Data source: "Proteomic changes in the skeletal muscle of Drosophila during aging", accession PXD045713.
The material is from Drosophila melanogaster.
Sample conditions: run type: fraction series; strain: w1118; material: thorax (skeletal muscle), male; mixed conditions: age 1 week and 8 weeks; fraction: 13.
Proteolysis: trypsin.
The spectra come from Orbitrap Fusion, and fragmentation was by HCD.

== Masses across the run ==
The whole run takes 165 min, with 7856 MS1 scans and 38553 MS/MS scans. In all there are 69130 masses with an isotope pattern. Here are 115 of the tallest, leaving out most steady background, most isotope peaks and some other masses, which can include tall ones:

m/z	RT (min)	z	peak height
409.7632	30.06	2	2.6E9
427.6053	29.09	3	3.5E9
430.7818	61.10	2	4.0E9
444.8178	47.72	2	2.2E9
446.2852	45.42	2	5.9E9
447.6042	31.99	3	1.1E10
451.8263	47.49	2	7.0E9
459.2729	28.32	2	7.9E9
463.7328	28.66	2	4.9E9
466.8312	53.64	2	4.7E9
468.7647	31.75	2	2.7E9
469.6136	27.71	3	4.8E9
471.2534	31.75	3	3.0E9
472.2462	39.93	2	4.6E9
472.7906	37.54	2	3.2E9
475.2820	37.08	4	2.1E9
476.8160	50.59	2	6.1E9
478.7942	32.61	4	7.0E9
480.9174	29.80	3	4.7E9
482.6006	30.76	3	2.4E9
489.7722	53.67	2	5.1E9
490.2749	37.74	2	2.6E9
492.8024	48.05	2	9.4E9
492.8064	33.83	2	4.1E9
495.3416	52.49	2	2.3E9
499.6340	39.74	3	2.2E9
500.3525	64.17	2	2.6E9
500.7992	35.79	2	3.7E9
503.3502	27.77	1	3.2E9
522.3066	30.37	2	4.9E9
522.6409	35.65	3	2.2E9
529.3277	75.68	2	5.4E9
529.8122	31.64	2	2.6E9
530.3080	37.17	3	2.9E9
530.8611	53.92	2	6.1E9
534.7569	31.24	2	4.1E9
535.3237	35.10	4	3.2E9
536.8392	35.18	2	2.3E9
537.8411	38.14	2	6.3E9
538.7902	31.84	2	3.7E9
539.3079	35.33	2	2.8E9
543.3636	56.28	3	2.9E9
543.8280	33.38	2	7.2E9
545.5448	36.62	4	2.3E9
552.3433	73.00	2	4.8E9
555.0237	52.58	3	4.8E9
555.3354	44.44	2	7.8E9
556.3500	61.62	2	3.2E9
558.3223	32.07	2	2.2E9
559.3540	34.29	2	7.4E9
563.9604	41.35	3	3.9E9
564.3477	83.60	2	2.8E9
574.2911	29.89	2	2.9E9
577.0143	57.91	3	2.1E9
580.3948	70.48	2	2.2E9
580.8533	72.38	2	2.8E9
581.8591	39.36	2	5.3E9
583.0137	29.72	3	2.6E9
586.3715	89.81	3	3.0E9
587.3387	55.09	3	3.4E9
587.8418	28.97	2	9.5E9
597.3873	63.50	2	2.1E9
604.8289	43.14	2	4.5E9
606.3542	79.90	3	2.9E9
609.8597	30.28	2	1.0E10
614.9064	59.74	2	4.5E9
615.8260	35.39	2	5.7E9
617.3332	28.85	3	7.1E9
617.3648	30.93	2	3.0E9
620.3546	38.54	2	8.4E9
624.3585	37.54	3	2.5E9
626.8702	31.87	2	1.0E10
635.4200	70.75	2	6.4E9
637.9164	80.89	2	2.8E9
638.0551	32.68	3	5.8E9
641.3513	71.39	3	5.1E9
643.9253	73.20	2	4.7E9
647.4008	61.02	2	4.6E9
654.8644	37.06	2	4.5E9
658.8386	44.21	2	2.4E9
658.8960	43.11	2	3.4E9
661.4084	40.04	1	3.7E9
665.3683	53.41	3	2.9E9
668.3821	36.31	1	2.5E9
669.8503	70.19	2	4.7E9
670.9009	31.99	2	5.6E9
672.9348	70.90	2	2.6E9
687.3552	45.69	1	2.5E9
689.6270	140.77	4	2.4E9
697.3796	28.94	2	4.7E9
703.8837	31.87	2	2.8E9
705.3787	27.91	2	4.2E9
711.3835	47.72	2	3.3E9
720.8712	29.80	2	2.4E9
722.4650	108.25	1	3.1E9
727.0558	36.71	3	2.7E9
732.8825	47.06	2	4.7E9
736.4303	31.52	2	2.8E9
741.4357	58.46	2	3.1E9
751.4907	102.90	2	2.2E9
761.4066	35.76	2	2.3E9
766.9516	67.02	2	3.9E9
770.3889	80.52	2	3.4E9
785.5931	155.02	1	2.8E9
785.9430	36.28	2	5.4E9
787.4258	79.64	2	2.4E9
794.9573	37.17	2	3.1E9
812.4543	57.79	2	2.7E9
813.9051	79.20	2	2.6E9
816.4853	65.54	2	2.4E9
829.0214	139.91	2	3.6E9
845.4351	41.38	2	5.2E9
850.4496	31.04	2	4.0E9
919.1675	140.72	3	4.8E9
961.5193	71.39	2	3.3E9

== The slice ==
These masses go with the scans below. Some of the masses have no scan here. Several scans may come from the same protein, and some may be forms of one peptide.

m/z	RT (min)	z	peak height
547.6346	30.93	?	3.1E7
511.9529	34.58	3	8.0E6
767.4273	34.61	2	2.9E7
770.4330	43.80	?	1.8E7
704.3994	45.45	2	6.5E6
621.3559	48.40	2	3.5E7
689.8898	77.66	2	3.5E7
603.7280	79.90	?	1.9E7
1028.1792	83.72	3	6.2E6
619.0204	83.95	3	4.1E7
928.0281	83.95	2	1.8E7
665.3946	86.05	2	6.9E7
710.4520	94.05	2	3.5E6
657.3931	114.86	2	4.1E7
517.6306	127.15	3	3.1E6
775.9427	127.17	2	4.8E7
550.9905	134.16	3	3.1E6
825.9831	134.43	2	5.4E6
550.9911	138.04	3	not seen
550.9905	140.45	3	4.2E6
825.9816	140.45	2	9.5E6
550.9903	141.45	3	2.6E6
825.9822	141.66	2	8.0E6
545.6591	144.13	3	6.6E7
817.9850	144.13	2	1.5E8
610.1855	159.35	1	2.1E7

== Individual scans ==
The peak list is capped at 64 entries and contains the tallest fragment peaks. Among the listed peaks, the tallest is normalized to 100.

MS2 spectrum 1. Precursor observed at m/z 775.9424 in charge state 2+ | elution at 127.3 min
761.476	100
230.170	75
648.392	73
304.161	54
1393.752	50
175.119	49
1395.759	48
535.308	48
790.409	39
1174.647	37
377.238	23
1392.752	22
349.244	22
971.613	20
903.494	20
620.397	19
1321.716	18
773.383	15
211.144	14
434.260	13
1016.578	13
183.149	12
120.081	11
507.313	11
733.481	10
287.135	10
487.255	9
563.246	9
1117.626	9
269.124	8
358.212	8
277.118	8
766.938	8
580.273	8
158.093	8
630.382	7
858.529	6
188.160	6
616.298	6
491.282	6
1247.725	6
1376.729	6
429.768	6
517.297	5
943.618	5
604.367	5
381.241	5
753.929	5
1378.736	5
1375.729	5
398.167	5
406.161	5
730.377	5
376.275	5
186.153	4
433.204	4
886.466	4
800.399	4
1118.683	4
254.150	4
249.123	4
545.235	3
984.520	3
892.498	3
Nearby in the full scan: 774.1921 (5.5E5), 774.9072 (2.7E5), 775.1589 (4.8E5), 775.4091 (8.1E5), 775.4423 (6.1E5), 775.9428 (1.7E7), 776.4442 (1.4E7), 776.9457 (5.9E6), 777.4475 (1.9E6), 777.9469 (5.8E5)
Fragment ions: y1 (175.119), y2 (304.161), y3 (433.204), y4 (580.273), y6 (790.409), y7 (903.494), y8 (1016.578), y9 (1117.626), y10 (1174.647), b1 (377.238), b2 (434.260), b3 (535.308), b4 (648.392), b5 (761.476), b6 (858.529), b7 (971.613), b8 (1118.683), b9 (1247.725), y1-NH3 (158.093), y2-NH3 (287.135), y4-NH3 (563.246), y6-NH3 (773.383), y7-NH3 (886.466), b3-H2O (517.297), b4-H2O (630.382), a1 (349.244), a3 (507.313), a4 (620.397), a5 (733.481), a7 (943.618), precursor-H2O 2+ (766.938), int(LP-CO) (183.149), int(LP) (211.144), int(FE-CO) (249.123), int(FE) (277.118), int(PIF) (358.212), int(FEE) (406.161), int(PIFE) (487.255), int(PIFEE) (616.298), imm F (120.081), cleaved tag (230.170)
Top candidate: [TMT6plex]-FGTILPIFEER - confident, 99%
Protein: Putative alpha-L-fucosidase (Fuca, Q9VTJ4)

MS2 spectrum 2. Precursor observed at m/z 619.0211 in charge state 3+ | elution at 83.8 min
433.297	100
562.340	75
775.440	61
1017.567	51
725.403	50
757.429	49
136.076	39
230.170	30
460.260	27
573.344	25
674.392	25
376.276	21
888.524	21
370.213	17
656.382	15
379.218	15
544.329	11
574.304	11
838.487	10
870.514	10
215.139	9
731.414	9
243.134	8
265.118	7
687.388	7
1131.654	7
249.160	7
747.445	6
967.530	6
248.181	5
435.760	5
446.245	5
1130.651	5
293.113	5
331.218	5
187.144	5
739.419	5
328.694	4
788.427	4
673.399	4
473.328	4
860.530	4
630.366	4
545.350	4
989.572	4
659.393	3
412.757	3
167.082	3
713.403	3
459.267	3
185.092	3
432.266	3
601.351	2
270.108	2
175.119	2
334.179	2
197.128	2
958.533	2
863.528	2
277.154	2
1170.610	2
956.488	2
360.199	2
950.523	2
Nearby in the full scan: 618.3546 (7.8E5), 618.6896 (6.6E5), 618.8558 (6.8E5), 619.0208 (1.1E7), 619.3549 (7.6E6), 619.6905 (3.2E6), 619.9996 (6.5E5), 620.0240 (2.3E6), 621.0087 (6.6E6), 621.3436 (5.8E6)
Fragment ions: y1 (376.276), y2 (433.297), y3 (562.340), y4 (725.403), y5 (838.487), y6 (967.530), b1 (331.218), b2 (460.260), b3 (573.344), b4 (674.392), b5 (775.440), b6 (888.524), b7 (1017.567), b8 (1130.651), y3-H2O (544.329), b4-H2O (656.382), b5-H2O (757.429), b6-H2O (870.514), a2 (432.266), a3 (545.350), a5 (747.445), a6 (860.530), a7 (989.572), int(IT-CO) (187.144), int(IT-H2O) (197.128), int(IT) (215.139), int(EI) (243.134), int(LY-CO) (249.160), int(YE-CO) (265.118), int(LY) (277.154), int(YE) (293.113), imm Y (136.076), cleaved tag (230.170), b8 M+1 (1131.654)
Top candidate: [TMT6plex]-TEITTIELYEGK[TMT6plex] - confident, 99%
Protein: ER membrane protein complex subunit 1 (EMC1, Q9VHY6)

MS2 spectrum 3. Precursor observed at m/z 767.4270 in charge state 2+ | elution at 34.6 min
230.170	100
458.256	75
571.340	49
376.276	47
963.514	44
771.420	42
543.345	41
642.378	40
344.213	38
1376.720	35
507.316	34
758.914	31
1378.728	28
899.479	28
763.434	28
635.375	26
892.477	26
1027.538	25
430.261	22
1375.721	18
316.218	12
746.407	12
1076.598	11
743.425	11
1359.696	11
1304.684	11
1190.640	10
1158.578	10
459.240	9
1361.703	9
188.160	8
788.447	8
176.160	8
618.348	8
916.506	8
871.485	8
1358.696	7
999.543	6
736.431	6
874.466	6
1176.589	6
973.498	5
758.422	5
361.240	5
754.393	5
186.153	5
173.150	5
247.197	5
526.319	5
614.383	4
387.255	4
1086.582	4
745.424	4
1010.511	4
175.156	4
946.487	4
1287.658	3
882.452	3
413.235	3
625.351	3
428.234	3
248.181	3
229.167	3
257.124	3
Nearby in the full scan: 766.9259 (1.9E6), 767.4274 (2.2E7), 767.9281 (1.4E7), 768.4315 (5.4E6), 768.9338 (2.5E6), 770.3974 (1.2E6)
Fragment ions: y1 (376.276), y2 (507.316), y3 (635.375), y4 (763.434), y5 (892.477), y6 (963.514), y7 (1076.598), y8 (1190.640), b1 (344.213), b2 (458.256), b3 (571.340), b4 (642.378), b5 (771.420), b6 (899.479), b7 (1027.538), b8 (1158.578), y3-NH3 (618.348), y4-H2O (745.424), y4-NH3 (746.407), y5-H2O (874.466), y6-NH3 (946.487), b4-NH3 (625.351), b5-NH3 (754.393), b6-NH3 (882.452), b7-NH3 (1010.511), a1 (316.218), a2 (430.261), a3 (543.345), a4 (614.383), a5 (743.425), a6 (871.485), a7 (999.543), precursor-H2O 2+ (758.422), precursor-NH3 2+ (758.914), int(QQ) (257.124), cleaved tag (230.170)
Top candidate: [TMT6plex]-NNIAEQQMK[TMT6plex] - confident, 99%
Protein: Coiled-coil and C2 domain-containing protein 1-like (l(2)gd1, Q9VKJ9)

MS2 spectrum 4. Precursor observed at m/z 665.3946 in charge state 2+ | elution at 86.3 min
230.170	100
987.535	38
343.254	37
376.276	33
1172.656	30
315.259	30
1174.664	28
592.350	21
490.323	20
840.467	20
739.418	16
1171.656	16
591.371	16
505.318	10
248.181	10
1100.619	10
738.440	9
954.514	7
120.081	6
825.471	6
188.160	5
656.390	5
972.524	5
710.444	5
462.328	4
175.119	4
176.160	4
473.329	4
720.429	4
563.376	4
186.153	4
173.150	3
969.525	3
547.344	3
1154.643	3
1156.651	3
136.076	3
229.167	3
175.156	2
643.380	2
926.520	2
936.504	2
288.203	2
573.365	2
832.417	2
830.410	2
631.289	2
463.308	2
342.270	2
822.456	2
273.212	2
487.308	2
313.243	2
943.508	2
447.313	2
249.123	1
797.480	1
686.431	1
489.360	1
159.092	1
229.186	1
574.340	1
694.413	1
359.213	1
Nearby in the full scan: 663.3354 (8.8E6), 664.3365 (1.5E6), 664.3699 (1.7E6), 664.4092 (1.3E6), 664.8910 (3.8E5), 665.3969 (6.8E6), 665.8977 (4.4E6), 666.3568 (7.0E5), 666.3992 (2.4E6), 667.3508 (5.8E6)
Fragment ions: y1 (376.276), y2 (505.318), y3 (592.350), y4 (739.418), y5 (840.467), y6 (987.535), b1 (343.254), b2 (490.323), b3 (591.371), b4 (738.440), b5 (825.471), b6 (954.514), y2-H2O (487.308), y3-H2O (574.340), y5-H2O (822.456), y6-H2O (969.525), b3-H2O (573.365), b4-H2O (720.429), b6-H2O (936.504), a1 (315.259), a2 (462.328), a3 (563.376), a4 (710.444), a5 (797.480), a6 (926.520), precursor-H2O 2+ (656.390), int(FT) (249.123), imm F (120.081), cleaved tag (230.170)
Top candidate: [TMT6plex]-IFTFSEK[TMT6plex] - confident, 99%
Protein: Tyrosine--tRNA ligase (TyrRS, Q9VV60)

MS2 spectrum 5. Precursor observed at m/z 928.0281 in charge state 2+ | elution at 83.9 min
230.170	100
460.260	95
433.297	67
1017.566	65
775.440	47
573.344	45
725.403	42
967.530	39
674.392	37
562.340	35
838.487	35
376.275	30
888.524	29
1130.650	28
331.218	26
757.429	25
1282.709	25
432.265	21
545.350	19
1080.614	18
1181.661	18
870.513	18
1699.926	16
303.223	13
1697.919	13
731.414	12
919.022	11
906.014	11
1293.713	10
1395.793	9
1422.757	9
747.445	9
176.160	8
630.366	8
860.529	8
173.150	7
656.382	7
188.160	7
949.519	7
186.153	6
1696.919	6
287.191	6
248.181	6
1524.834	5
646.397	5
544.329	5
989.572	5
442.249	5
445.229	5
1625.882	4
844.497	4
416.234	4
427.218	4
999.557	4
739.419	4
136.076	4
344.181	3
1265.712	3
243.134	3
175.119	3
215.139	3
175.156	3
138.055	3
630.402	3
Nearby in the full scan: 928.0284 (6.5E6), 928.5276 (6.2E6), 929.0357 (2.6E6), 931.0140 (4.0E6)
The same neutral mass as scan 2, in a different charge state and at about the same time. Shared peaks include that scan's b7, b8, y1, y2, y3, y4, y5 and y6.
Fragment ions: y1 (376.275), y2 (433.297), y3 (562.340), y4 (725.403), y5 (838.487), y6 (967.530), y7 (1080.614), y8 (1181.661), y9 (1282.709), y10 (1395.793), y11 (1524.834), b1 (331.218), b2 (460.260), b3 (573.344), b4 (674.392), b5 (775.440), b6 (888.524), b7 (1017.566), b8 (1130.650), b9 (1293.713), b10 (1422.757), y3-H2O (544.329), y6-H2O (949.519), b2-H2O (442.249), b4-H2O (656.382), b5-H2O (757.429), b6-H2O (870.513), b7-H2O (999.557), a1 (303.223), a2 (432.265), a3 (545.350), a4 (646.397), a5 (747.445), a6 (860.529), a7 (989.572), a9 (1265.712), precursor-H2O 2+ (919.022), int(IT) (215.139), int(EI) (243.134), int(EIT) (344.181), int(EITT) (445.229), imm Y (136.076), cleaved tag (230.170)
Top candidate: [TMT6plex]-TEITTIELYEGK[TMT6plex] - confident, 99%
Protein: ER membrane protein complex subunit 1 (EMC1, Q9VHY6)

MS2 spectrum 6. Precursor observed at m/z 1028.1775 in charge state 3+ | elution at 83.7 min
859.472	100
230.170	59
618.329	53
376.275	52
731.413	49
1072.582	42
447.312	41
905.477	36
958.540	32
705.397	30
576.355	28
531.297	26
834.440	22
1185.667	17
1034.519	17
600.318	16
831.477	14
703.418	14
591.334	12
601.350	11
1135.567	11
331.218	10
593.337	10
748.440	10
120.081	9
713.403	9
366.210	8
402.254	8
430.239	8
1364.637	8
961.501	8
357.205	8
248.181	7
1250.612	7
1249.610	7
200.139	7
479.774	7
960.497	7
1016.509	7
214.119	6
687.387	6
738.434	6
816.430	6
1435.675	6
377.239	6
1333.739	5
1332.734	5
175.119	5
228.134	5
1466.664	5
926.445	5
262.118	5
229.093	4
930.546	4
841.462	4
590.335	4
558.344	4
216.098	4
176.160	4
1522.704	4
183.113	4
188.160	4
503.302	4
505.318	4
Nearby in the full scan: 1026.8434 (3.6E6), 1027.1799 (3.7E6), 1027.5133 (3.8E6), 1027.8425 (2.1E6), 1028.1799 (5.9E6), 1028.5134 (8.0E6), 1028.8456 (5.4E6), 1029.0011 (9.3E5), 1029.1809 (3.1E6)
Fragment ions: y1 (376.275), y2 (447.312), y3 (576.355), y4 (705.397), y5 (834.440), y6 (905.477), y7 (1034.519), y8 (1135.567), y9 (1249.610), y10 (1364.637), y11 (1435.675), y12 (1522.704), b1 (331.218), b2 (402.254), b3 (531.297), b4 (618.329), b5 (731.413), b6 (859.472), b7 (958.540), b8 (1072.582), b9 (1185.667), b10 (1332.734), y3-H2O (558.344), y4-H2O (687.387), y5-H2O (816.430), y7-H2O (1016.509), b4-H2O (600.318), b5-H2O (713.403), b6-H2O (841.462), a3 (503.302), a4 (590.335), a5 (703.418), a6 (831.477), a7 (930.546), int(QV-CO) (200.139), int(VN) (214.119), int(NT) (216.098), int(QV) (228.134), int(NN) (229.093), int(FN) (262.118), imm F (120.081), cleaved tag (230.170), y9 M+1 (1250.612), b10 M+1 (1333.739)
Top candidate: [TMT6plex]-TAESLQVNLFNNSADNTEAEEEAK[TMT6plex] - confident, 99%
Protein: BcDNA.LD28120 (out, Q9V3F9)

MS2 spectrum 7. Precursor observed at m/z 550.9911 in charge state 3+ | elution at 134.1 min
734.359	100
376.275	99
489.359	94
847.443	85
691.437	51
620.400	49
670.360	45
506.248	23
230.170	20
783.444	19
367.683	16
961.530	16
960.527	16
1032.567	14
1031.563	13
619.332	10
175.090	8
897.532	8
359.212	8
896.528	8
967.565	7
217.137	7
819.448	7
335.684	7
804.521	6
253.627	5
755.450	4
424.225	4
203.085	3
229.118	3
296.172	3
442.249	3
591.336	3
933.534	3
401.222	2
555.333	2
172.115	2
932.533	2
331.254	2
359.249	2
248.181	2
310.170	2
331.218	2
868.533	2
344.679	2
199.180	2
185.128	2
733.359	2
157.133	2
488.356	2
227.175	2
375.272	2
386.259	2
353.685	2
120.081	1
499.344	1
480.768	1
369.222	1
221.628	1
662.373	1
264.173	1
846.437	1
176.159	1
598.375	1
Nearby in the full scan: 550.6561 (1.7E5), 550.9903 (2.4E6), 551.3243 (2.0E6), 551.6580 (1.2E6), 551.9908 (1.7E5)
Fragment ions: y1 (376.275), y2 (489.359), y3 (620.400), y4 (691.437), y5 (804.521), b1 (359.212), b2 (506.248), b3 (619.332), b4 (734.359), b5 (847.443), b6 (960.527), b7 (1031.563), y1-NH3 (359.249), b2-CH4SO (442.249), b3-CH4SO (555.333), b4-CH4SO (670.360), b5-CH4SO (783.444), b6-CH4SO (896.528), b7-CH4SO (967.565), a1 (331.218), a3 (591.336), a5 (819.448), a6 (932.533), int(LA-CO) (157.133), int(AM-CO) (175.090), int(LA) (185.128), int(LL-CO) (199.180), int(AM) (203.085), int(LL) (227.175), int(LD) (229.118), cleaved tag (230.170), b6-CH4SO M+1 (897.532), a6 M+1 (933.534), b6 M+1 (961.530), b7 M+1 (1032.567)
Top candidate: [TMT6plex]-EM[Oxidation]LDLLAMLK[TMT6plex] - confident, 99%
Protein: Probable phosphorylase b kinase regulatory subunit beta (CG8475, Q9VLS1)

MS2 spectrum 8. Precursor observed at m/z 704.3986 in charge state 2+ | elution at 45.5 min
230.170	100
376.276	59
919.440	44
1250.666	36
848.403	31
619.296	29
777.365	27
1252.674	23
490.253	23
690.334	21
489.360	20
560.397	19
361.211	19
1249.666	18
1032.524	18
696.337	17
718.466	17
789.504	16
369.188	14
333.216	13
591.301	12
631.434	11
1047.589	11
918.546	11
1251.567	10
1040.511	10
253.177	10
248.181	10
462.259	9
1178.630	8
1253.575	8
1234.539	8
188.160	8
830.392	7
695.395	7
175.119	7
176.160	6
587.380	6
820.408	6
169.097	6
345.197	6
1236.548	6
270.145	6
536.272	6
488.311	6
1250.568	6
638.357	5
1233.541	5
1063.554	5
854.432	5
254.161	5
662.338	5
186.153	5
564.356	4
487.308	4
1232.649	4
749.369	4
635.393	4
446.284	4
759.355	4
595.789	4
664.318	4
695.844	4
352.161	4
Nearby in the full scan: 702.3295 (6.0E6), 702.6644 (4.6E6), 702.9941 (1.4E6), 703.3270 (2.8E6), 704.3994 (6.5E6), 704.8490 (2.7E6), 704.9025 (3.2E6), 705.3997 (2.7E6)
Fragment ions: y1 (376.276), y2 (489.360), y3 (560.397), y4 (631.434), y5 (718.466), y6 (789.504), y7 (918.546), y8 (1047.589), b1 (361.211), b2 (490.253), b3 (619.296), b4 (690.334), b5 (777.365), b6 (848.403), b7 (919.440), b8 (1032.524), b5-H2O (759.355), b6-H2O (830.392), a1 (333.216), a2 (462.259), a3 (591.301), a4 (662.338), a5 (749.369), a6 (820.408), precursor-H2O 2+ (695.395), cleaved tag (230.170)
Top candidate: [TMT6plex]-MEEASAAIK[TMT6plex] - confident, 99%
Protein: Putative helicase Ski2 (tst, Q9BI21)

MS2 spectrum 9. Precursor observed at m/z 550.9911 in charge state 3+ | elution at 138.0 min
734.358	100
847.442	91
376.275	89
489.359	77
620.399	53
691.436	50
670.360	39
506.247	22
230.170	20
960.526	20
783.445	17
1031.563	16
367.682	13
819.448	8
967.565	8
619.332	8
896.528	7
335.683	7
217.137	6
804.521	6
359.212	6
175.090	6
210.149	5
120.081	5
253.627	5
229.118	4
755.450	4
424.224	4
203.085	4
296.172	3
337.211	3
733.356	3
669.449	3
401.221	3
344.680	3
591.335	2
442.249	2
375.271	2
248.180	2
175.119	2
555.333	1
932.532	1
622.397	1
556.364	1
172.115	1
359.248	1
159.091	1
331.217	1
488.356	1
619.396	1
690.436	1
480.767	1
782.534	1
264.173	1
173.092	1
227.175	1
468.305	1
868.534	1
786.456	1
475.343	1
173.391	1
Same precursor as scan 7, but 4 min later. Shared peaks include scan 7's b5, b6, b7, y1, y2, y3, y4 and y5.
Fragment ions: y1 (376.275), y2 (489.359), y3 (620.399), y4 (691.436), y5 (804.521), b1 (359.212), b2 (506.247), b3 (619.332), b4 (734.358), b5 (847.442), b6 (960.526), b7 (1031.563), y1-NH3 (359.248), b2-CH4SO (442.249), b3-CH4SO (555.333), b4-CH4SO (670.360), b5-CH4SO (783.445), b6-CH4SO (896.528), b7-CH4SO (967.565), a1 (331.217), a3 (591.335), a5 (819.448), a6 (932.532), int(AM-CO) (175.090), int(AM) (203.085), int(LL) (227.175), int(LD) (229.118), cleaved tag (230.170)
Top candidate: [TMT6plex]-EM[Oxidation]LDLLAMLK[TMT6plex] - confident, 99%
Protein: Probable phosphorylase b kinase regulatory subunit beta (CG8475, Q9VLS1)

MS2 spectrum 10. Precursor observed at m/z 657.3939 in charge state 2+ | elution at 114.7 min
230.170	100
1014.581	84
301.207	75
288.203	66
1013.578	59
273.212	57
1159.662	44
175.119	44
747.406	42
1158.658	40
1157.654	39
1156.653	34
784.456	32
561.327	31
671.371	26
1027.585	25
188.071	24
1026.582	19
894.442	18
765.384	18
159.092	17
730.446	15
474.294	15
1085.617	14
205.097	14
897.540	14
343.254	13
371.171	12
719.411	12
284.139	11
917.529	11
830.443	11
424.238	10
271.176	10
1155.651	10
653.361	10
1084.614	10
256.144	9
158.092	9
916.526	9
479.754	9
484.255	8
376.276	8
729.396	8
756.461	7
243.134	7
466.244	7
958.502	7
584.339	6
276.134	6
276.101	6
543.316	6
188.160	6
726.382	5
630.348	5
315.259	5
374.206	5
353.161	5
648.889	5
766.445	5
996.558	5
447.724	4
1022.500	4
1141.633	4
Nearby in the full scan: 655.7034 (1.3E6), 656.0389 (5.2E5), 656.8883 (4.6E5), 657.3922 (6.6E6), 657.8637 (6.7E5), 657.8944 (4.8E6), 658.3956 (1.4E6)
Fragment ions: y1 (175.119), y2 (288.203), y6 (730.446), y7 (916.526), y8 (1013.578), b1 (301.207), b3 (584.339), b4 (671.371), b5 (784.456), b6 (897.540), b7 (1026.582), y1-NH3 (158.092), y2-NH3 (271.176), y8-NH3 (996.558), b4-H2O (653.361), b5-H2O (766.445), a1 (273.212), a5 (756.461), int(PWS-H2O) (353.161), int(PWS) (371.171), int(PWSL) (484.255), int(PWSLLE) (726.382), imm W (159.092), cleaved tag (230.170), b7 M+1 (1027.585)
Top candidate: [TMT6plex]-APWSLLELR - confident, 99%
Protein: Tyrosine--tRNA ligase (TyrRS, Q9VV60)

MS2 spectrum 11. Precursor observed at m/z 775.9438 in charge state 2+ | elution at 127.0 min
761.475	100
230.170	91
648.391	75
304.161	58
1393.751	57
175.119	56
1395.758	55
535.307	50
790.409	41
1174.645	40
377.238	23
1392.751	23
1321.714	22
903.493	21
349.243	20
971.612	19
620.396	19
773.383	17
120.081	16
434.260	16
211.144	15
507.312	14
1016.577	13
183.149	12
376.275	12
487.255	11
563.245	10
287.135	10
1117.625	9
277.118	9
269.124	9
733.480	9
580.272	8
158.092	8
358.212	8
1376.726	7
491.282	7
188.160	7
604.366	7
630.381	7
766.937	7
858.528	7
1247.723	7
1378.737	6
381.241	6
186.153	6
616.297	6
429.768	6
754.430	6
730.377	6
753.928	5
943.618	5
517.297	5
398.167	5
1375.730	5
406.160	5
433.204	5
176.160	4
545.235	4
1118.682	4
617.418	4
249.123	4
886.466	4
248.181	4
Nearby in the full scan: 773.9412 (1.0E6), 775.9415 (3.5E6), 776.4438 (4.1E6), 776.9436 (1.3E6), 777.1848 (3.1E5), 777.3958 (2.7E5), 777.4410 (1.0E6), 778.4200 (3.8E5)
Same precursor as scan 1 and at about the same time. Recurring here: scan 1's y2, y3, y4, y6, y7, y8, y9 and y10.
Fragment ions: y1 (175.119), y2 (304.161), y3 (433.204), y4 (580.272), y6 (790.409), y7 (903.493), y8 (1016.577), y9 (1117.625), y10 (1174.645), b1 (377.238), b2 (434.260), b3 (535.307), b4 (648.391), b5 (761.475), b6 (858.528), b7 (971.612), b8 (1118.682), b9 (1247.723), y1-NH3 (158.092), y2-NH3 (287.135), y4-NH3 (563.245), y6-NH3 (773.383), y7-NH3 (886.466), b3-H2O (517.297), b4-H2O (630.381), a1 (349.243), a3 (507.312), a4 (620.396), a5 (733.480), a7 (943.618), precursor-H2O 2+ (766.937), int(LP-CO) (183.149), int(LP) (211.144), int(FE-CO) (249.123), int(FE) (277.118), int(PIF) (358.212), int(FEE) (406.160), int(PIFE) (487.255), int(PIFEE) (616.297), imm F (120.081), cleaved tag (230.170)
Top candidate: [TMT6plex]-FGTILPIFEER - confident, 99%
Protein: Putative alpha-L-fucosidase (Fuca, Q9VTJ4)

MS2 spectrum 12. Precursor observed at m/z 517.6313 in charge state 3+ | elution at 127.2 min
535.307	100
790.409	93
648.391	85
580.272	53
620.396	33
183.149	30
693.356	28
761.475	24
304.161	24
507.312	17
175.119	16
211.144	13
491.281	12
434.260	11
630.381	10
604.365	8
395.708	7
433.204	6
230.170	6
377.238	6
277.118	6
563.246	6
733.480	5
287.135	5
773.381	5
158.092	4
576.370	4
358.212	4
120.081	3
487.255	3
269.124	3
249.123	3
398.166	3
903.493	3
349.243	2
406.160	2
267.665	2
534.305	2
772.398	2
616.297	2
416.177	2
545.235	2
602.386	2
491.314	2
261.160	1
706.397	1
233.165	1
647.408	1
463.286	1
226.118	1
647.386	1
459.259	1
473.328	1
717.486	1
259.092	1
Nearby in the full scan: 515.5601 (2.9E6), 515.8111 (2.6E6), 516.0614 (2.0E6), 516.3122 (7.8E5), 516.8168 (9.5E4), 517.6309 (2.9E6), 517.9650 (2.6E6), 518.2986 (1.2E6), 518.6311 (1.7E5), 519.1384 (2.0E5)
Same neutral mass as scan 11, at another charge and at about the same time. Shared peaks include scan 11's b4, b5, y1, y2, y3, y4, y6 and y7.
Fragment ions: y1 (175.119), y2 (304.161), y3 (433.204), y4 (580.272), y5 (693.356), y6 (790.409), y6 2+ (395.708), y7 (903.493), b1 (377.238), b2 (434.260), b3 (535.307), b4 (648.391), b5 (761.475), y1-NH3 (158.092), y2-NH3 (287.135), y3-NH3 (416.177), y4-NH3 (563.246), y6-H2O (772.398), y6-NH3 (773.381), b4-H2O (630.381), a1 (349.243), a3 (507.312), a4 (620.396), a5 (733.480), int(LP-CO) (183.149), int(LP) (211.144), int(IF-CO) (233.165), int(FE-CO) (249.123), int(EE) (259.092), int(IF) (261.160), int(FE) (277.118), int(PIF) (358.212), int(FEE) (406.160), int(PIFE) (487.255), int(PIFEE) (616.297), imm F (120.081), cleaved tag (230.170)
Top candidate: [TMT6plex]-FGTILPIFEER - confident, 99%
Protein: Putative alpha-L-fucosidase (Fuca, Q9VTJ4)

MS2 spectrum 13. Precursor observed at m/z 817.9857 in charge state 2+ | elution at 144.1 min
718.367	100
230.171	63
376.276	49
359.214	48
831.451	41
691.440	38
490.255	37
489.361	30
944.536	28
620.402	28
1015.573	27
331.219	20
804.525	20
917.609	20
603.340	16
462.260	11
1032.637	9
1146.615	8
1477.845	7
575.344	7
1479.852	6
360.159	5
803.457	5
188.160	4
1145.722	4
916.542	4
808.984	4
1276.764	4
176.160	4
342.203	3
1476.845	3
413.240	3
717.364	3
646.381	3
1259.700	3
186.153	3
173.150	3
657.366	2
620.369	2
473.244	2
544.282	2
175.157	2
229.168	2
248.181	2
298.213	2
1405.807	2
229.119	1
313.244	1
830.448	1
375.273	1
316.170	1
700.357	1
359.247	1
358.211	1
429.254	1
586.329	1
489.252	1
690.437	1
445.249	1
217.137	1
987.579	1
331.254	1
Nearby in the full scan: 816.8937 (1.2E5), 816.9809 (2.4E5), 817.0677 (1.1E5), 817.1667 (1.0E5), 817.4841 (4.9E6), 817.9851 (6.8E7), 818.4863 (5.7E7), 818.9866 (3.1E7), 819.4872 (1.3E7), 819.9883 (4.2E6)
Compared with scan 7, the neutral mass is about 15.99 Da lighter. The peaks in common include that scan's b1, y1, y2, y3, y4 and y5. Shifted by that mass: scan 7's b2 to 490.255, b3 to 603.340, b4 to 718.367, b5 to 831.451, b6 to 944.536.
Fragment ions: y1 (376.276), y2 (489.361), y3 (620.402), y4 (691.440), y5 (804.525), y6 (917.609), y7 (1032.637), y8 (1145.722), y9 (1276.764), b1 (359.214), b2 (490.255), b3 (603.340), b4 (718.367), b5 (831.451), b6 (944.536), b7 (1015.573), b8 (1146.615), b9 (1259.700), y1-NH3 (359.247), b4-H2O (700.357), a1 (331.219), a2 (462.260), a3 (575.344), a5 (803.457), a6 (916.542), a7 (987.579), precursor-H2O 2+ (808.984), int(LD) (229.119), int(LLA) (298.213), int(LAM) (316.170), int(LDL) (342.203), int(MLD) (360.159), int(DLLA) (413.240), int(LLAM) (429.254), int(MLDL) (473.244), cleaved tag (230.171)
Top candidate: [TMT6plex]-EMLDLLAMLK[TMT6plex] - confident, 99%
Protein: Probable phosphorylase b kinase regulatory subunit beta (CG8475, Q9VLS1)

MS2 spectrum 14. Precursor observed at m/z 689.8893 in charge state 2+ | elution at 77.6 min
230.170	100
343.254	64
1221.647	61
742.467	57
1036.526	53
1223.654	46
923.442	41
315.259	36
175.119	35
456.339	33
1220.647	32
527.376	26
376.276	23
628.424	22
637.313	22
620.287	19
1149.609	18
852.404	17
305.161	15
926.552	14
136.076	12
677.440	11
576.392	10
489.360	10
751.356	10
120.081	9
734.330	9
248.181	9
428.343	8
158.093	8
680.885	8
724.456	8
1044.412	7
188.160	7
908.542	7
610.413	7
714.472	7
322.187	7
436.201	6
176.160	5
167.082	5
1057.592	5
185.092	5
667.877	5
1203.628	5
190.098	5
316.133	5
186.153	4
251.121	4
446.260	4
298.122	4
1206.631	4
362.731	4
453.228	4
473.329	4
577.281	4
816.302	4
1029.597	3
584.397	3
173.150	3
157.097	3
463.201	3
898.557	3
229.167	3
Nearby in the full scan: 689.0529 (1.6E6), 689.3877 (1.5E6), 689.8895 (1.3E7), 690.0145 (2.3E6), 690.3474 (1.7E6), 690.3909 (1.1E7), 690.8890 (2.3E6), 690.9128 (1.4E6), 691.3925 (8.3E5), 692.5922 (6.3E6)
Fragment ions: y1 (175.119), y2 (322.187), y3 (453.228), y5 (637.313), y6 (751.356), y7 (852.404), y8 (923.442), y9 (1036.526), b1 (343.254), b2 (456.339), b3 (527.376), b4 (628.424), b5 (742.467), b7 (926.552), b8 (1057.592), y1-NH3 (158.093), y2-NH3 (305.161), y3-NH3 (436.201), y5-NH3 (620.287), y6-NH3 (734.330), b4-H2O (610.413), b5-H2O (724.456), b7-H2O (908.542), a1 (315.259), a2 (428.343), a5 (714.472), a7 (898.557), a8 (1029.597), precursor-H2O 2+ (680.885), int(PS-CO) (157.097), int(PS-H2O) (167.082), int(PS) (185.092), int(PSM-H2O) (298.122), int(PSM) (316.133), int(PSMF) (463.201), imm F (120.081), cleaved tag (230.170)
Top candidate: [TMT6plex]-LIATNPSMFR - confident, 99%
Protein: Probable phosphorylase b kinase regulatory subunit beta (CG8475, Q9VLS1)

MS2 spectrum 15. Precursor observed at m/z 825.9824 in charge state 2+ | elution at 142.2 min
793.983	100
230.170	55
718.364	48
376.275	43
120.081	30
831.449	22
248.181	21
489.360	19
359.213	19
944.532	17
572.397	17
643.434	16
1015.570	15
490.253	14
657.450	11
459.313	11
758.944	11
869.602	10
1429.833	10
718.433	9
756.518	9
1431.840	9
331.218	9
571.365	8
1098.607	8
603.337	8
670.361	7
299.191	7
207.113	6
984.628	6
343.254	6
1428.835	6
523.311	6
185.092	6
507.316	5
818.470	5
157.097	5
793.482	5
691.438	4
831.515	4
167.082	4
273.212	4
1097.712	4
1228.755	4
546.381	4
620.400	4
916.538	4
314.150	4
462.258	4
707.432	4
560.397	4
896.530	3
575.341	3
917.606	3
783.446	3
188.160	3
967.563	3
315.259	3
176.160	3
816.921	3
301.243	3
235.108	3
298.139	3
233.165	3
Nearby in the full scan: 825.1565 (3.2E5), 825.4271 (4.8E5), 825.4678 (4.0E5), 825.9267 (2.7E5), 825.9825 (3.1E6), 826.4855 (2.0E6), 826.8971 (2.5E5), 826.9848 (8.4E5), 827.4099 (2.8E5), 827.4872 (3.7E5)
Same neutral mass as scan 7, in a different charge state, but 8 min later. A modification may sit on another residue here, which would move the fragments between the two sites. The peaks in common include scan 7's b1, y1 and y2.
Fragment ions: y1 (376.275), y2 (489.360), y4 (707.432), b1 (359.213), b2 (490.253), b3 (603.337), b4 (718.364), b5 (831.449), b6 (944.532), b7 (1015.570), y3-CH4SO (572.397), y4-CH4SO (643.434), y5-CH4SO (756.518), y6-CH4SO (869.602), y7-CH4SO (984.628), y8-CH4SO (1097.712), y9-CH4SO (1228.755), b8-CH4SO (1098.607), a1 (331.218), a2 (462.258), a3 (575.341), a6 (916.538), precursor-CH4SO 2+ (793.983), cleaved tag (230.170)
Top candidate: [TMT6plex]-EMLDLLAM[Oxidation]LK[TMT6plex] - confident, 99%
Protein: Probable phosphorylase b kinase regulatory subunit beta (CG8475, Q9VLS1)

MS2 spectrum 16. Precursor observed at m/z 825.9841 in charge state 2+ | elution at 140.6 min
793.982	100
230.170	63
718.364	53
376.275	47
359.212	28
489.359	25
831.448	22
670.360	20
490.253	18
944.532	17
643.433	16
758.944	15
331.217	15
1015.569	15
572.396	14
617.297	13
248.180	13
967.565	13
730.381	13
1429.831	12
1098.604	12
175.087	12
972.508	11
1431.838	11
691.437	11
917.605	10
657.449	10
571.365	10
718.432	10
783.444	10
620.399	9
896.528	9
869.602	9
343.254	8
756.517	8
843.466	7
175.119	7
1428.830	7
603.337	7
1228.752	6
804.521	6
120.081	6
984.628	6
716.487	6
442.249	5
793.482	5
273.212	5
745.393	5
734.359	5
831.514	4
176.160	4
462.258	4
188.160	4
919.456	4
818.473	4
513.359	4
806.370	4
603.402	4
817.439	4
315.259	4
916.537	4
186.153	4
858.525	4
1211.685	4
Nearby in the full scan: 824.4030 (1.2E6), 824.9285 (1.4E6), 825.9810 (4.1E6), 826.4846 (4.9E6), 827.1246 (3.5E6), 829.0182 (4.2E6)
Same neutral mass as scan 7, in a different charge state, but 6 min later. A modification may sit on another residue here, which would move the fragments between the two sites. Shared peaks include scan 7's b1, y1 and y2.
Fragment ions: y1 (376.275), y2 (489.359), b1 (359.212), b2 (490.253), b3 (603.337), b4 (718.364), b5 (831.448), b6 (944.532), b7 (1015.569), y3-CH4SO (572.396), y4-CH4SO (643.433), y5-CH4SO (756.517), y6-CH4SO (869.602), y7-CH4SO (984.628), y9-CH4SO (1228.752), b8-CH4SO (1098.604), b9-CH4SO (1211.685), a1 (331.217), a2 (462.258), a6 (916.537), precursor-CH4SO 2+ (793.982), cleaved tag (230.170)
Top candidate: [TMT6plex]-EMLDLLAM[Oxidation]LK[TMT6plex] - confident, 99%
Protein: Probable phosphorylase b kinase regulatory subunit beta (CG8475, Q9VLS1)

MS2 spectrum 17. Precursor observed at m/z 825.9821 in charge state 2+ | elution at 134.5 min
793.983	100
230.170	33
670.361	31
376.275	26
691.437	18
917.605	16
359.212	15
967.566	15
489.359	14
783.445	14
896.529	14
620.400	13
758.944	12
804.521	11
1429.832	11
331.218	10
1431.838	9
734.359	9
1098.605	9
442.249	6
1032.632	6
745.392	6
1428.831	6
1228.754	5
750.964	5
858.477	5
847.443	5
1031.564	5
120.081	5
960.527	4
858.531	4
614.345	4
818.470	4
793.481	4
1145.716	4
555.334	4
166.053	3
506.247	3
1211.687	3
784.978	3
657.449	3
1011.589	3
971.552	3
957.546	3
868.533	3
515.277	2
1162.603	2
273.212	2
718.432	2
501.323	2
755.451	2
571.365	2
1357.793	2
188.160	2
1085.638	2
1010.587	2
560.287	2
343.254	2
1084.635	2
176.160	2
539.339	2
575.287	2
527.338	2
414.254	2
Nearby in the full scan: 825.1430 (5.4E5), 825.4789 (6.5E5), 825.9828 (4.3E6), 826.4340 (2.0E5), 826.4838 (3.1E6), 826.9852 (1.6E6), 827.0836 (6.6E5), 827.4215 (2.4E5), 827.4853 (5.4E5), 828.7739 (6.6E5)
Same precursor as scan 15, but 8 min earlier. A modification may sit on another residue here, which would move the fragments between the two sites. Recurring here: scan 15's b1, y1 and y2.
Fragment ions: y1 (376.275), y2 (489.359), y3 (620.400), y4 (691.437), y5 (804.521), y6 (917.605), y7 (1032.632), y8 (1145.716), b1 (359.212), b2 (506.247), b4 (734.359), b5 (847.443), b6 (960.527), b7 (1031.564), b8 (1162.603), y9-CH4SO (1228.754), b2-CH4SO (442.249), b3-CH4SO (555.334), b4-CH4SO (670.361), b5-CH4SO (783.445), b6-CH4SO (896.529), b7-CH4SO (967.566), b8-CH4SO (1098.605), b9-CH4SO (1211.687), a1 (331.218), precursor-CH4SO 2+ (793.983), cleaved tag (230.170)
Top candidate: [TMT6plex]-EM[Oxidation]LDLLAMLK[TMT6plex] - confident, 99%
Protein: Probable phosphorylase b kinase regulatory subunit beta (CG8475, Q9VLS1)

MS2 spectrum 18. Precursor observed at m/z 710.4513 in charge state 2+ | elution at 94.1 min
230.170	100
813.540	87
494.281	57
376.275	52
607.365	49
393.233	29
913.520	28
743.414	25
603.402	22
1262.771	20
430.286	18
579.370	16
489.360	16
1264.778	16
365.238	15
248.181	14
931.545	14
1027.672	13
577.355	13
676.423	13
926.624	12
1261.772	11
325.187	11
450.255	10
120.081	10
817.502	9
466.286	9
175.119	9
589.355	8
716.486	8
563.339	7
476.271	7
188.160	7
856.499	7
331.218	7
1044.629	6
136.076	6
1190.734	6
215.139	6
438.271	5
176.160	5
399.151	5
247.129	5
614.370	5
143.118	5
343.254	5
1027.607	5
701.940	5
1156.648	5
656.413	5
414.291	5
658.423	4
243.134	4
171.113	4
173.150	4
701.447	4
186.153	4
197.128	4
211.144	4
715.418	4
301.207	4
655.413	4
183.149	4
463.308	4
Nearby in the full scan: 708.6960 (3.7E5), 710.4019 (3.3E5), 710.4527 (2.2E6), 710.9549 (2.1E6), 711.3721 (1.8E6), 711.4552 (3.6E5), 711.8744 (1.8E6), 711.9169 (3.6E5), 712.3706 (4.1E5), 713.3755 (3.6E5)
Fragment ions: y1 (376.275), y2 (489.360), y3 (603.402), y4 (716.486), y5 (813.540), y6 (926.624), y7 (1027.672), b1 (393.233), b2 (494.281), b3 (607.365), b5 (817.502), b6 (931.545), b7 (1044.629), b2-H2O (476.271), b3-H2O (589.355), b7-NH3 (1027.607), a1 (365.238), a2 (466.286), a3 (579.370), precursor-H2O 2+ (701.447), precursor-NH3 2+ (701.940), int(LP-CO) (183.149), int(TL-H2O) (197.128), int(LP) (211.144), int(TL) (215.139), int(PLN) (325.187), int(LPLN) (438.271), imm Y (136.076), cleaved tag (230.170)
Top candidate: [TMT6plex]-YTLPLNIK[TMT6plex] - confident, 99%
Protein: LD34222p (Pdzd8, Q9VYR9)

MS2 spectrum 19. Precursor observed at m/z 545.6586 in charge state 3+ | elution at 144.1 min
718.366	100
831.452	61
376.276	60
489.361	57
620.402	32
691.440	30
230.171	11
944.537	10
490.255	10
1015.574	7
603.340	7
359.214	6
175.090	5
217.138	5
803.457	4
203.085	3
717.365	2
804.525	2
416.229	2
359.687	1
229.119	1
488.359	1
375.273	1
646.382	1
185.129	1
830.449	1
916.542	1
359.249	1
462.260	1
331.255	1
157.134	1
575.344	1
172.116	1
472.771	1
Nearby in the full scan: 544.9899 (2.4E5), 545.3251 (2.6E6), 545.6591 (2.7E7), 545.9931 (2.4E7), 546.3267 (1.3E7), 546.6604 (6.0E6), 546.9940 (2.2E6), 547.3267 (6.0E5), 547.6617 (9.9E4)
The same neutral mass as scan 13, in a different charge state and at about the same time. Shared peaks include scan 13's b5, b6, b7, y1, y2, y3, y4 and y5.
Fragment ions: y1 (376.276), y2 (489.361), y3 (620.402), y4 (691.440), y5 (804.525), b1 (359.214), b2 (490.255), b3 (603.340), b4 (718.366), b5 (831.452), b6 (944.537), b7 (1015.574), y1-NH3 (359.249), a2 (462.260), a3 (575.344), a5 (803.457), a6 (916.542), int(LA-CO) (157.134), int(AM-CO) (175.090), int(LA) (185.129), int(AM) (203.085), int(LD) (229.119), cleaved tag (230.171)
Top candidate: [TMT6plex]-EMLDLLAMLK[TMT6plex] - confident, 99%
Protein: Probable phosphorylase b kinase regulatory subunit beta (CG8475, Q9VLS1)

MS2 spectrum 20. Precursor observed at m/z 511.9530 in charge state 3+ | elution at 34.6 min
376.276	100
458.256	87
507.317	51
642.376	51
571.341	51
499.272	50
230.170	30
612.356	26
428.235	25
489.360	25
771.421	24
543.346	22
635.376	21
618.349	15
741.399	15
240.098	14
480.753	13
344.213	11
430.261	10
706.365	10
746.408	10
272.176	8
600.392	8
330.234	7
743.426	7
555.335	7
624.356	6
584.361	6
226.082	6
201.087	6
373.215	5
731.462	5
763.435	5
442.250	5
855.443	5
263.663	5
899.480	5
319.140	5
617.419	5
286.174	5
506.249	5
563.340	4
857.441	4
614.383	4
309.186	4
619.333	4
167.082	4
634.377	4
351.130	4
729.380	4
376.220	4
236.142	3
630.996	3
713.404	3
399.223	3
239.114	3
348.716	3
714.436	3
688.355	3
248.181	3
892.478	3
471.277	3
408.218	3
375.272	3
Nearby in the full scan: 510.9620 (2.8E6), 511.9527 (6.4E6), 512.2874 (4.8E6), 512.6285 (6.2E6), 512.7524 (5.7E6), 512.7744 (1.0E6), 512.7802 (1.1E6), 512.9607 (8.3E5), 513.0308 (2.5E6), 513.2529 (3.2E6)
Same neutral mass as scan 3, at another charge and at about the same time. Shared peaks include that scan's b4, b5, b6, y1, y2, y3, y4 and y5.
Fragment ions: y1 (376.276), y2 (507.317), y3 (635.376), y4 (763.435), y5 (892.478), b1 (344.213), b2 (458.256), b3 (571.341), b4 (642.376), b5 (771.421), b6 (899.480), y3-NH3 (618.349), y4-NH3 (746.408), a2 (430.261), a3 (543.346), a4 (614.383), a5 (743.426), int(AE) (201.087), cleaved tag (230.170)
Top candidate: [TMT6plex]-NNIAEQQMK[TMT6plex] - confident, 99%
Protein: Coiled-coil and C2 domain-containing protein 1-like (l(2)gd1, Q9VKJ9)

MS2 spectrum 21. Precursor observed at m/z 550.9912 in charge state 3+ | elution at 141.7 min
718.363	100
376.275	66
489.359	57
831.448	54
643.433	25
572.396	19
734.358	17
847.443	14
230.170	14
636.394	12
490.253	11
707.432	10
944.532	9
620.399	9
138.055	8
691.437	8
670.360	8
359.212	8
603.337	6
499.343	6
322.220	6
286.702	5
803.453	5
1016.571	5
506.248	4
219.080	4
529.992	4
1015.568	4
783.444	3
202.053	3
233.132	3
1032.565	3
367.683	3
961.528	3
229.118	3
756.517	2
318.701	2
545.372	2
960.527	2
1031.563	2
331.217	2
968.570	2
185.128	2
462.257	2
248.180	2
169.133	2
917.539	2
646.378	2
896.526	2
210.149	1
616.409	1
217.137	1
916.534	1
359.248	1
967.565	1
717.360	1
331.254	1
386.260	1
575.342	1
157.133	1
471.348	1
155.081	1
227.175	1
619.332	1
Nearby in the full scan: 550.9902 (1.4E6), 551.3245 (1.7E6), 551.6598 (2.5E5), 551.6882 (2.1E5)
Same precursor as scan 7, but 8 min later. A modification may sit on another residue here, which would move the fragments between the two sites. Shared peaks include scan 7's b1, y1 and y2.
Fragment ions: y1 (376.275), y2 (489.359), y3 (636.394), y3 2+ (318.701), y4 (707.432), b1 (359.212), b2 (490.253), b3 (603.337), b4 (718.363), b5 (831.448), b6 (944.532), b7 (1015.568), y1-NH3 (359.248), y2-H2O (471.348), y3-CH4SO (572.396), y3-CH4SO 2+ (286.702), y4-CH4SO (643.433), y5-CH4SO (756.517), a1 (331.217), a2 (462.257), a3 (575.342), a5 (803.453), a6 (916.534), int(LA-CO) (157.133), int(LA) (185.128), int(AM[Oxidation]) (219.080), int(LL) (227.175), int(LD) (229.118), cleaved tag (230.170), a6 M+1 (917.539), b7 M+1 (1016.571)
Top candidate: [TMT6plex]-EMLDLLAM[Oxidation]LK[TMT6plex] - probable, 85%; else [TMT6plex]-EM[Oxidation]LDLLAMLK[TMT6plex] - unlikely, 15%
Positional isomers that this scan does not fully resolve.
Protein: Probable phosphorylase b kinase regulatory subunit beta (CG8475, Q9VLS1)

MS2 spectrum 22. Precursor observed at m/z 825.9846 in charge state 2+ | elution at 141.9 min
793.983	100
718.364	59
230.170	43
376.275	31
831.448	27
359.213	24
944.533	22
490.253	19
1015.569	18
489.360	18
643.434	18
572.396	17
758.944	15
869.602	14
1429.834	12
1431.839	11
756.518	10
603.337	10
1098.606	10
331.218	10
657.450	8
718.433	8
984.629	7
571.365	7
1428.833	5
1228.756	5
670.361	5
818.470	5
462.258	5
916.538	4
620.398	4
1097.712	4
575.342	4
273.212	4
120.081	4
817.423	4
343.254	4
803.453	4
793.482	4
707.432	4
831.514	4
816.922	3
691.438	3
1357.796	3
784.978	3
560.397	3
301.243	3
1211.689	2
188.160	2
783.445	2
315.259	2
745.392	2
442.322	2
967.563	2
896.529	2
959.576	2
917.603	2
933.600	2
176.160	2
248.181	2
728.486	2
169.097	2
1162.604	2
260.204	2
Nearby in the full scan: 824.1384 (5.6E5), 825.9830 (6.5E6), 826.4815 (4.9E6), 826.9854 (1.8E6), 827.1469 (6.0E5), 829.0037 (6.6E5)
Same precursor as scan 16. Shared peaks include scan 16's b2, b3, b4, b5, b6, b7, y1 and y2.
Fragment ions: y1 (376.275), y2 (489.360), y4 (707.432), y6 (933.600), b1 (359.213), b2 (490.253), b3 (603.337), b4 (718.364), b5 (831.448), b6 (944.533), b7 (1015.569), b8 (1162.604), y3-CH4SO (572.396), y4-CH4SO (643.434), y5-CH4SO (756.518), y6-CH4SO (869.602), y7-CH4SO (984.629), y8-CH4SO (1097.712), y9-CH4SO (1228.756), b8-CH4SO (1098.606), b9-CH4SO (1211.689), a1 (331.218), a2 (462.258), a3 (575.342), a5 (803.453), a6 (916.538), precursor-CH4SO 2+ (793.983), cleaved tag (230.170)
Top candidate: [TMT6plex]-EMLDLLAM[Oxidation]LK[TMT6plex] - confident, 99%
Protein: Probable phosphorylase b kinase regulatory subunit beta (CG8475, Q9VLS1)

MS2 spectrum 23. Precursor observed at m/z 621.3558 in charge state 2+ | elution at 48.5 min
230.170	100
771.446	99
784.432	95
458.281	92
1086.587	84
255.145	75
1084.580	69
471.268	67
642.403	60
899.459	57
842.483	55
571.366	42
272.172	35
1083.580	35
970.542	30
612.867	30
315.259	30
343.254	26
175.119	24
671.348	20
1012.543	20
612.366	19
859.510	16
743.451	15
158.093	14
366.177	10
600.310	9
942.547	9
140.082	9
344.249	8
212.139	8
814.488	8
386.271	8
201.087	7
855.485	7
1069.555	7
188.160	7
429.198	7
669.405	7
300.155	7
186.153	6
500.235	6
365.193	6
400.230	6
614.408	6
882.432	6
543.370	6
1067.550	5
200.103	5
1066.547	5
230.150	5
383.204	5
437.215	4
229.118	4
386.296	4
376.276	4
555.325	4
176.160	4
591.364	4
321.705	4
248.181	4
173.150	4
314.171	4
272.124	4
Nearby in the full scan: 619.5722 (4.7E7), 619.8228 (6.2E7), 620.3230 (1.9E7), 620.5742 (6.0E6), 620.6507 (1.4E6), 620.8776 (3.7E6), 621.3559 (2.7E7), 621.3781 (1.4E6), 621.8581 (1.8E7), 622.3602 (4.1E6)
Fragment ions: y1 (175.119), y2 (272.172), y3 (400.230), y4 (471.268), y5 (600.310), y6 (671.348), y7 (784.432), y8 (899.459), b1 (343.254), b2 (458.281), b3 (571.366), b4 (642.403), b5 (771.446), b6 (842.483), b7 (970.542), y1-NH3 (158.093), y2-NH3 (255.145), y3-NH3 (383.204), y8-NH3 (882.432), a1 (315.259), a3 (543.370), a4 (614.408), a5 (743.451), a6 (814.488), a7 (942.547), int(AQ) (200.103), int(AE) (201.087), int(DL) (229.118), int(AEA) (272.124), int(DLA) (300.155), int(LAE) (314.171), int(DLAE) (429.198), cleaved tag (230.170)
Top candidate: [TMT6plex]-IDLAEAQPR - confident, 99%
Protein: Tyrosine--tRNA ligase (TyrRS, Q9VV60)

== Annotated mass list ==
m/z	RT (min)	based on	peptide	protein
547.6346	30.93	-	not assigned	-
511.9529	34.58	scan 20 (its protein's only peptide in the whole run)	[TMT6plex]-NNIAEQQMK[TMT6plex]	l(2)gd1 (rests on one peptide)
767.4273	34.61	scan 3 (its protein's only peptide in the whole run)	[TMT6plex]-NNIAEQQMK[TMT6plex]	l(2)gd1 (rests on one peptide)
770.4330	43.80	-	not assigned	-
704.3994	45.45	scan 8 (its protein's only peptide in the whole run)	[TMT6plex]-MEEASAAIK[TMT6plex]	tst (rests on one peptide)
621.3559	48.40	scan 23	[TMT6plex]-IDLAEAQPR	TyrRS
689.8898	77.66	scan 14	[TMT6plex]-LIATNPSMFR	CG8475
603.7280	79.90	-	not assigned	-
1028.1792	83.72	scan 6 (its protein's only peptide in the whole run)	[TMT6plex]-TAESLQVNLFNNSADNTEAEEEAK[TMT6plex]	out (rests on one peptide)
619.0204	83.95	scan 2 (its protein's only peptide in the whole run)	[TMT6plex]-TEITTIELYEGK[TMT6plex]	EMC1 (rests on one peptide)
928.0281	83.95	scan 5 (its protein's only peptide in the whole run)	[TMT6plex]-TEITTIELYEGK[TMT6plex]	EMC1 (rests on one peptide)
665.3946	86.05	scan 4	[TMT6plex]-IFTFSEK[TMT6plex]	TyrRS
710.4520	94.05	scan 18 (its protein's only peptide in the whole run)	[TMT6plex]-YTLPLNIK[TMT6plex]	Pdzd8 (rests on one peptide)
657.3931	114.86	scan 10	[TMT6plex]-APWSLLELR	TyrRS
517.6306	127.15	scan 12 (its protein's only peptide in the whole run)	[TMT6plex]-FGTILPIFEER	Fuca (rests on one peptide)
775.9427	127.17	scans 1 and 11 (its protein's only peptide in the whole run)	[TMT6plex]-FGTILPIFEER	Fuca (rests on one peptide)
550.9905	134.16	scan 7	[TMT6plex]-EM[Oxidation]LDLLAMLK[TMT6plex]	CG8475
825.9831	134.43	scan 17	[TMT6plex]-EM[Oxidation]LDLLAMLK[TMT6plex]	CG8475
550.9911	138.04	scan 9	[TMT6plex]-EM[Oxidation]LDLLAMLK[TMT6plex]	CG8475
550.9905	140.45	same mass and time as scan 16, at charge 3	[TMT6plex]-EMLDLLAM[Oxidation]LK[TMT6plex]	CG8475
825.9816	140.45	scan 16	[TMT6plex]-EMLDLLAM[Oxidation]LK[TMT6plex]	CG8475
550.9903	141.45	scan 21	[TMT6plex]-EMLDLLAM[Oxidation]LK[TMT6plex] (site uncertain)	CG8475
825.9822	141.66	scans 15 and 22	[TMT6plex]-EMLDLLAM[Oxidation]LK[TMT6plex]	CG8475
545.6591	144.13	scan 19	[TMT6plex]-EMLDLLAMLK[TMT6plex]	CG8475
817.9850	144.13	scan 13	[TMT6plex]-EMLDLLAMLK[TMT6plex]	CG8475
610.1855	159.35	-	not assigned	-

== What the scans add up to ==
- Scans 4, 10 and 23: 3 peptides of Tyrosine--tRNA ligase (TyrRS, Q9VV60). These scans cover residues 84-92, 190-196 and 391-399 of its 525 residues.
- Scans 7, 9, 13, 14, 15, 16, 17, 19, 21 and 22: 2 peptides of Probable phosphorylase b kinase regulatory subunit beta (CG8475, Q9VLS1). These scans cover residues 620-629 and 843-852 of its 1093 residues.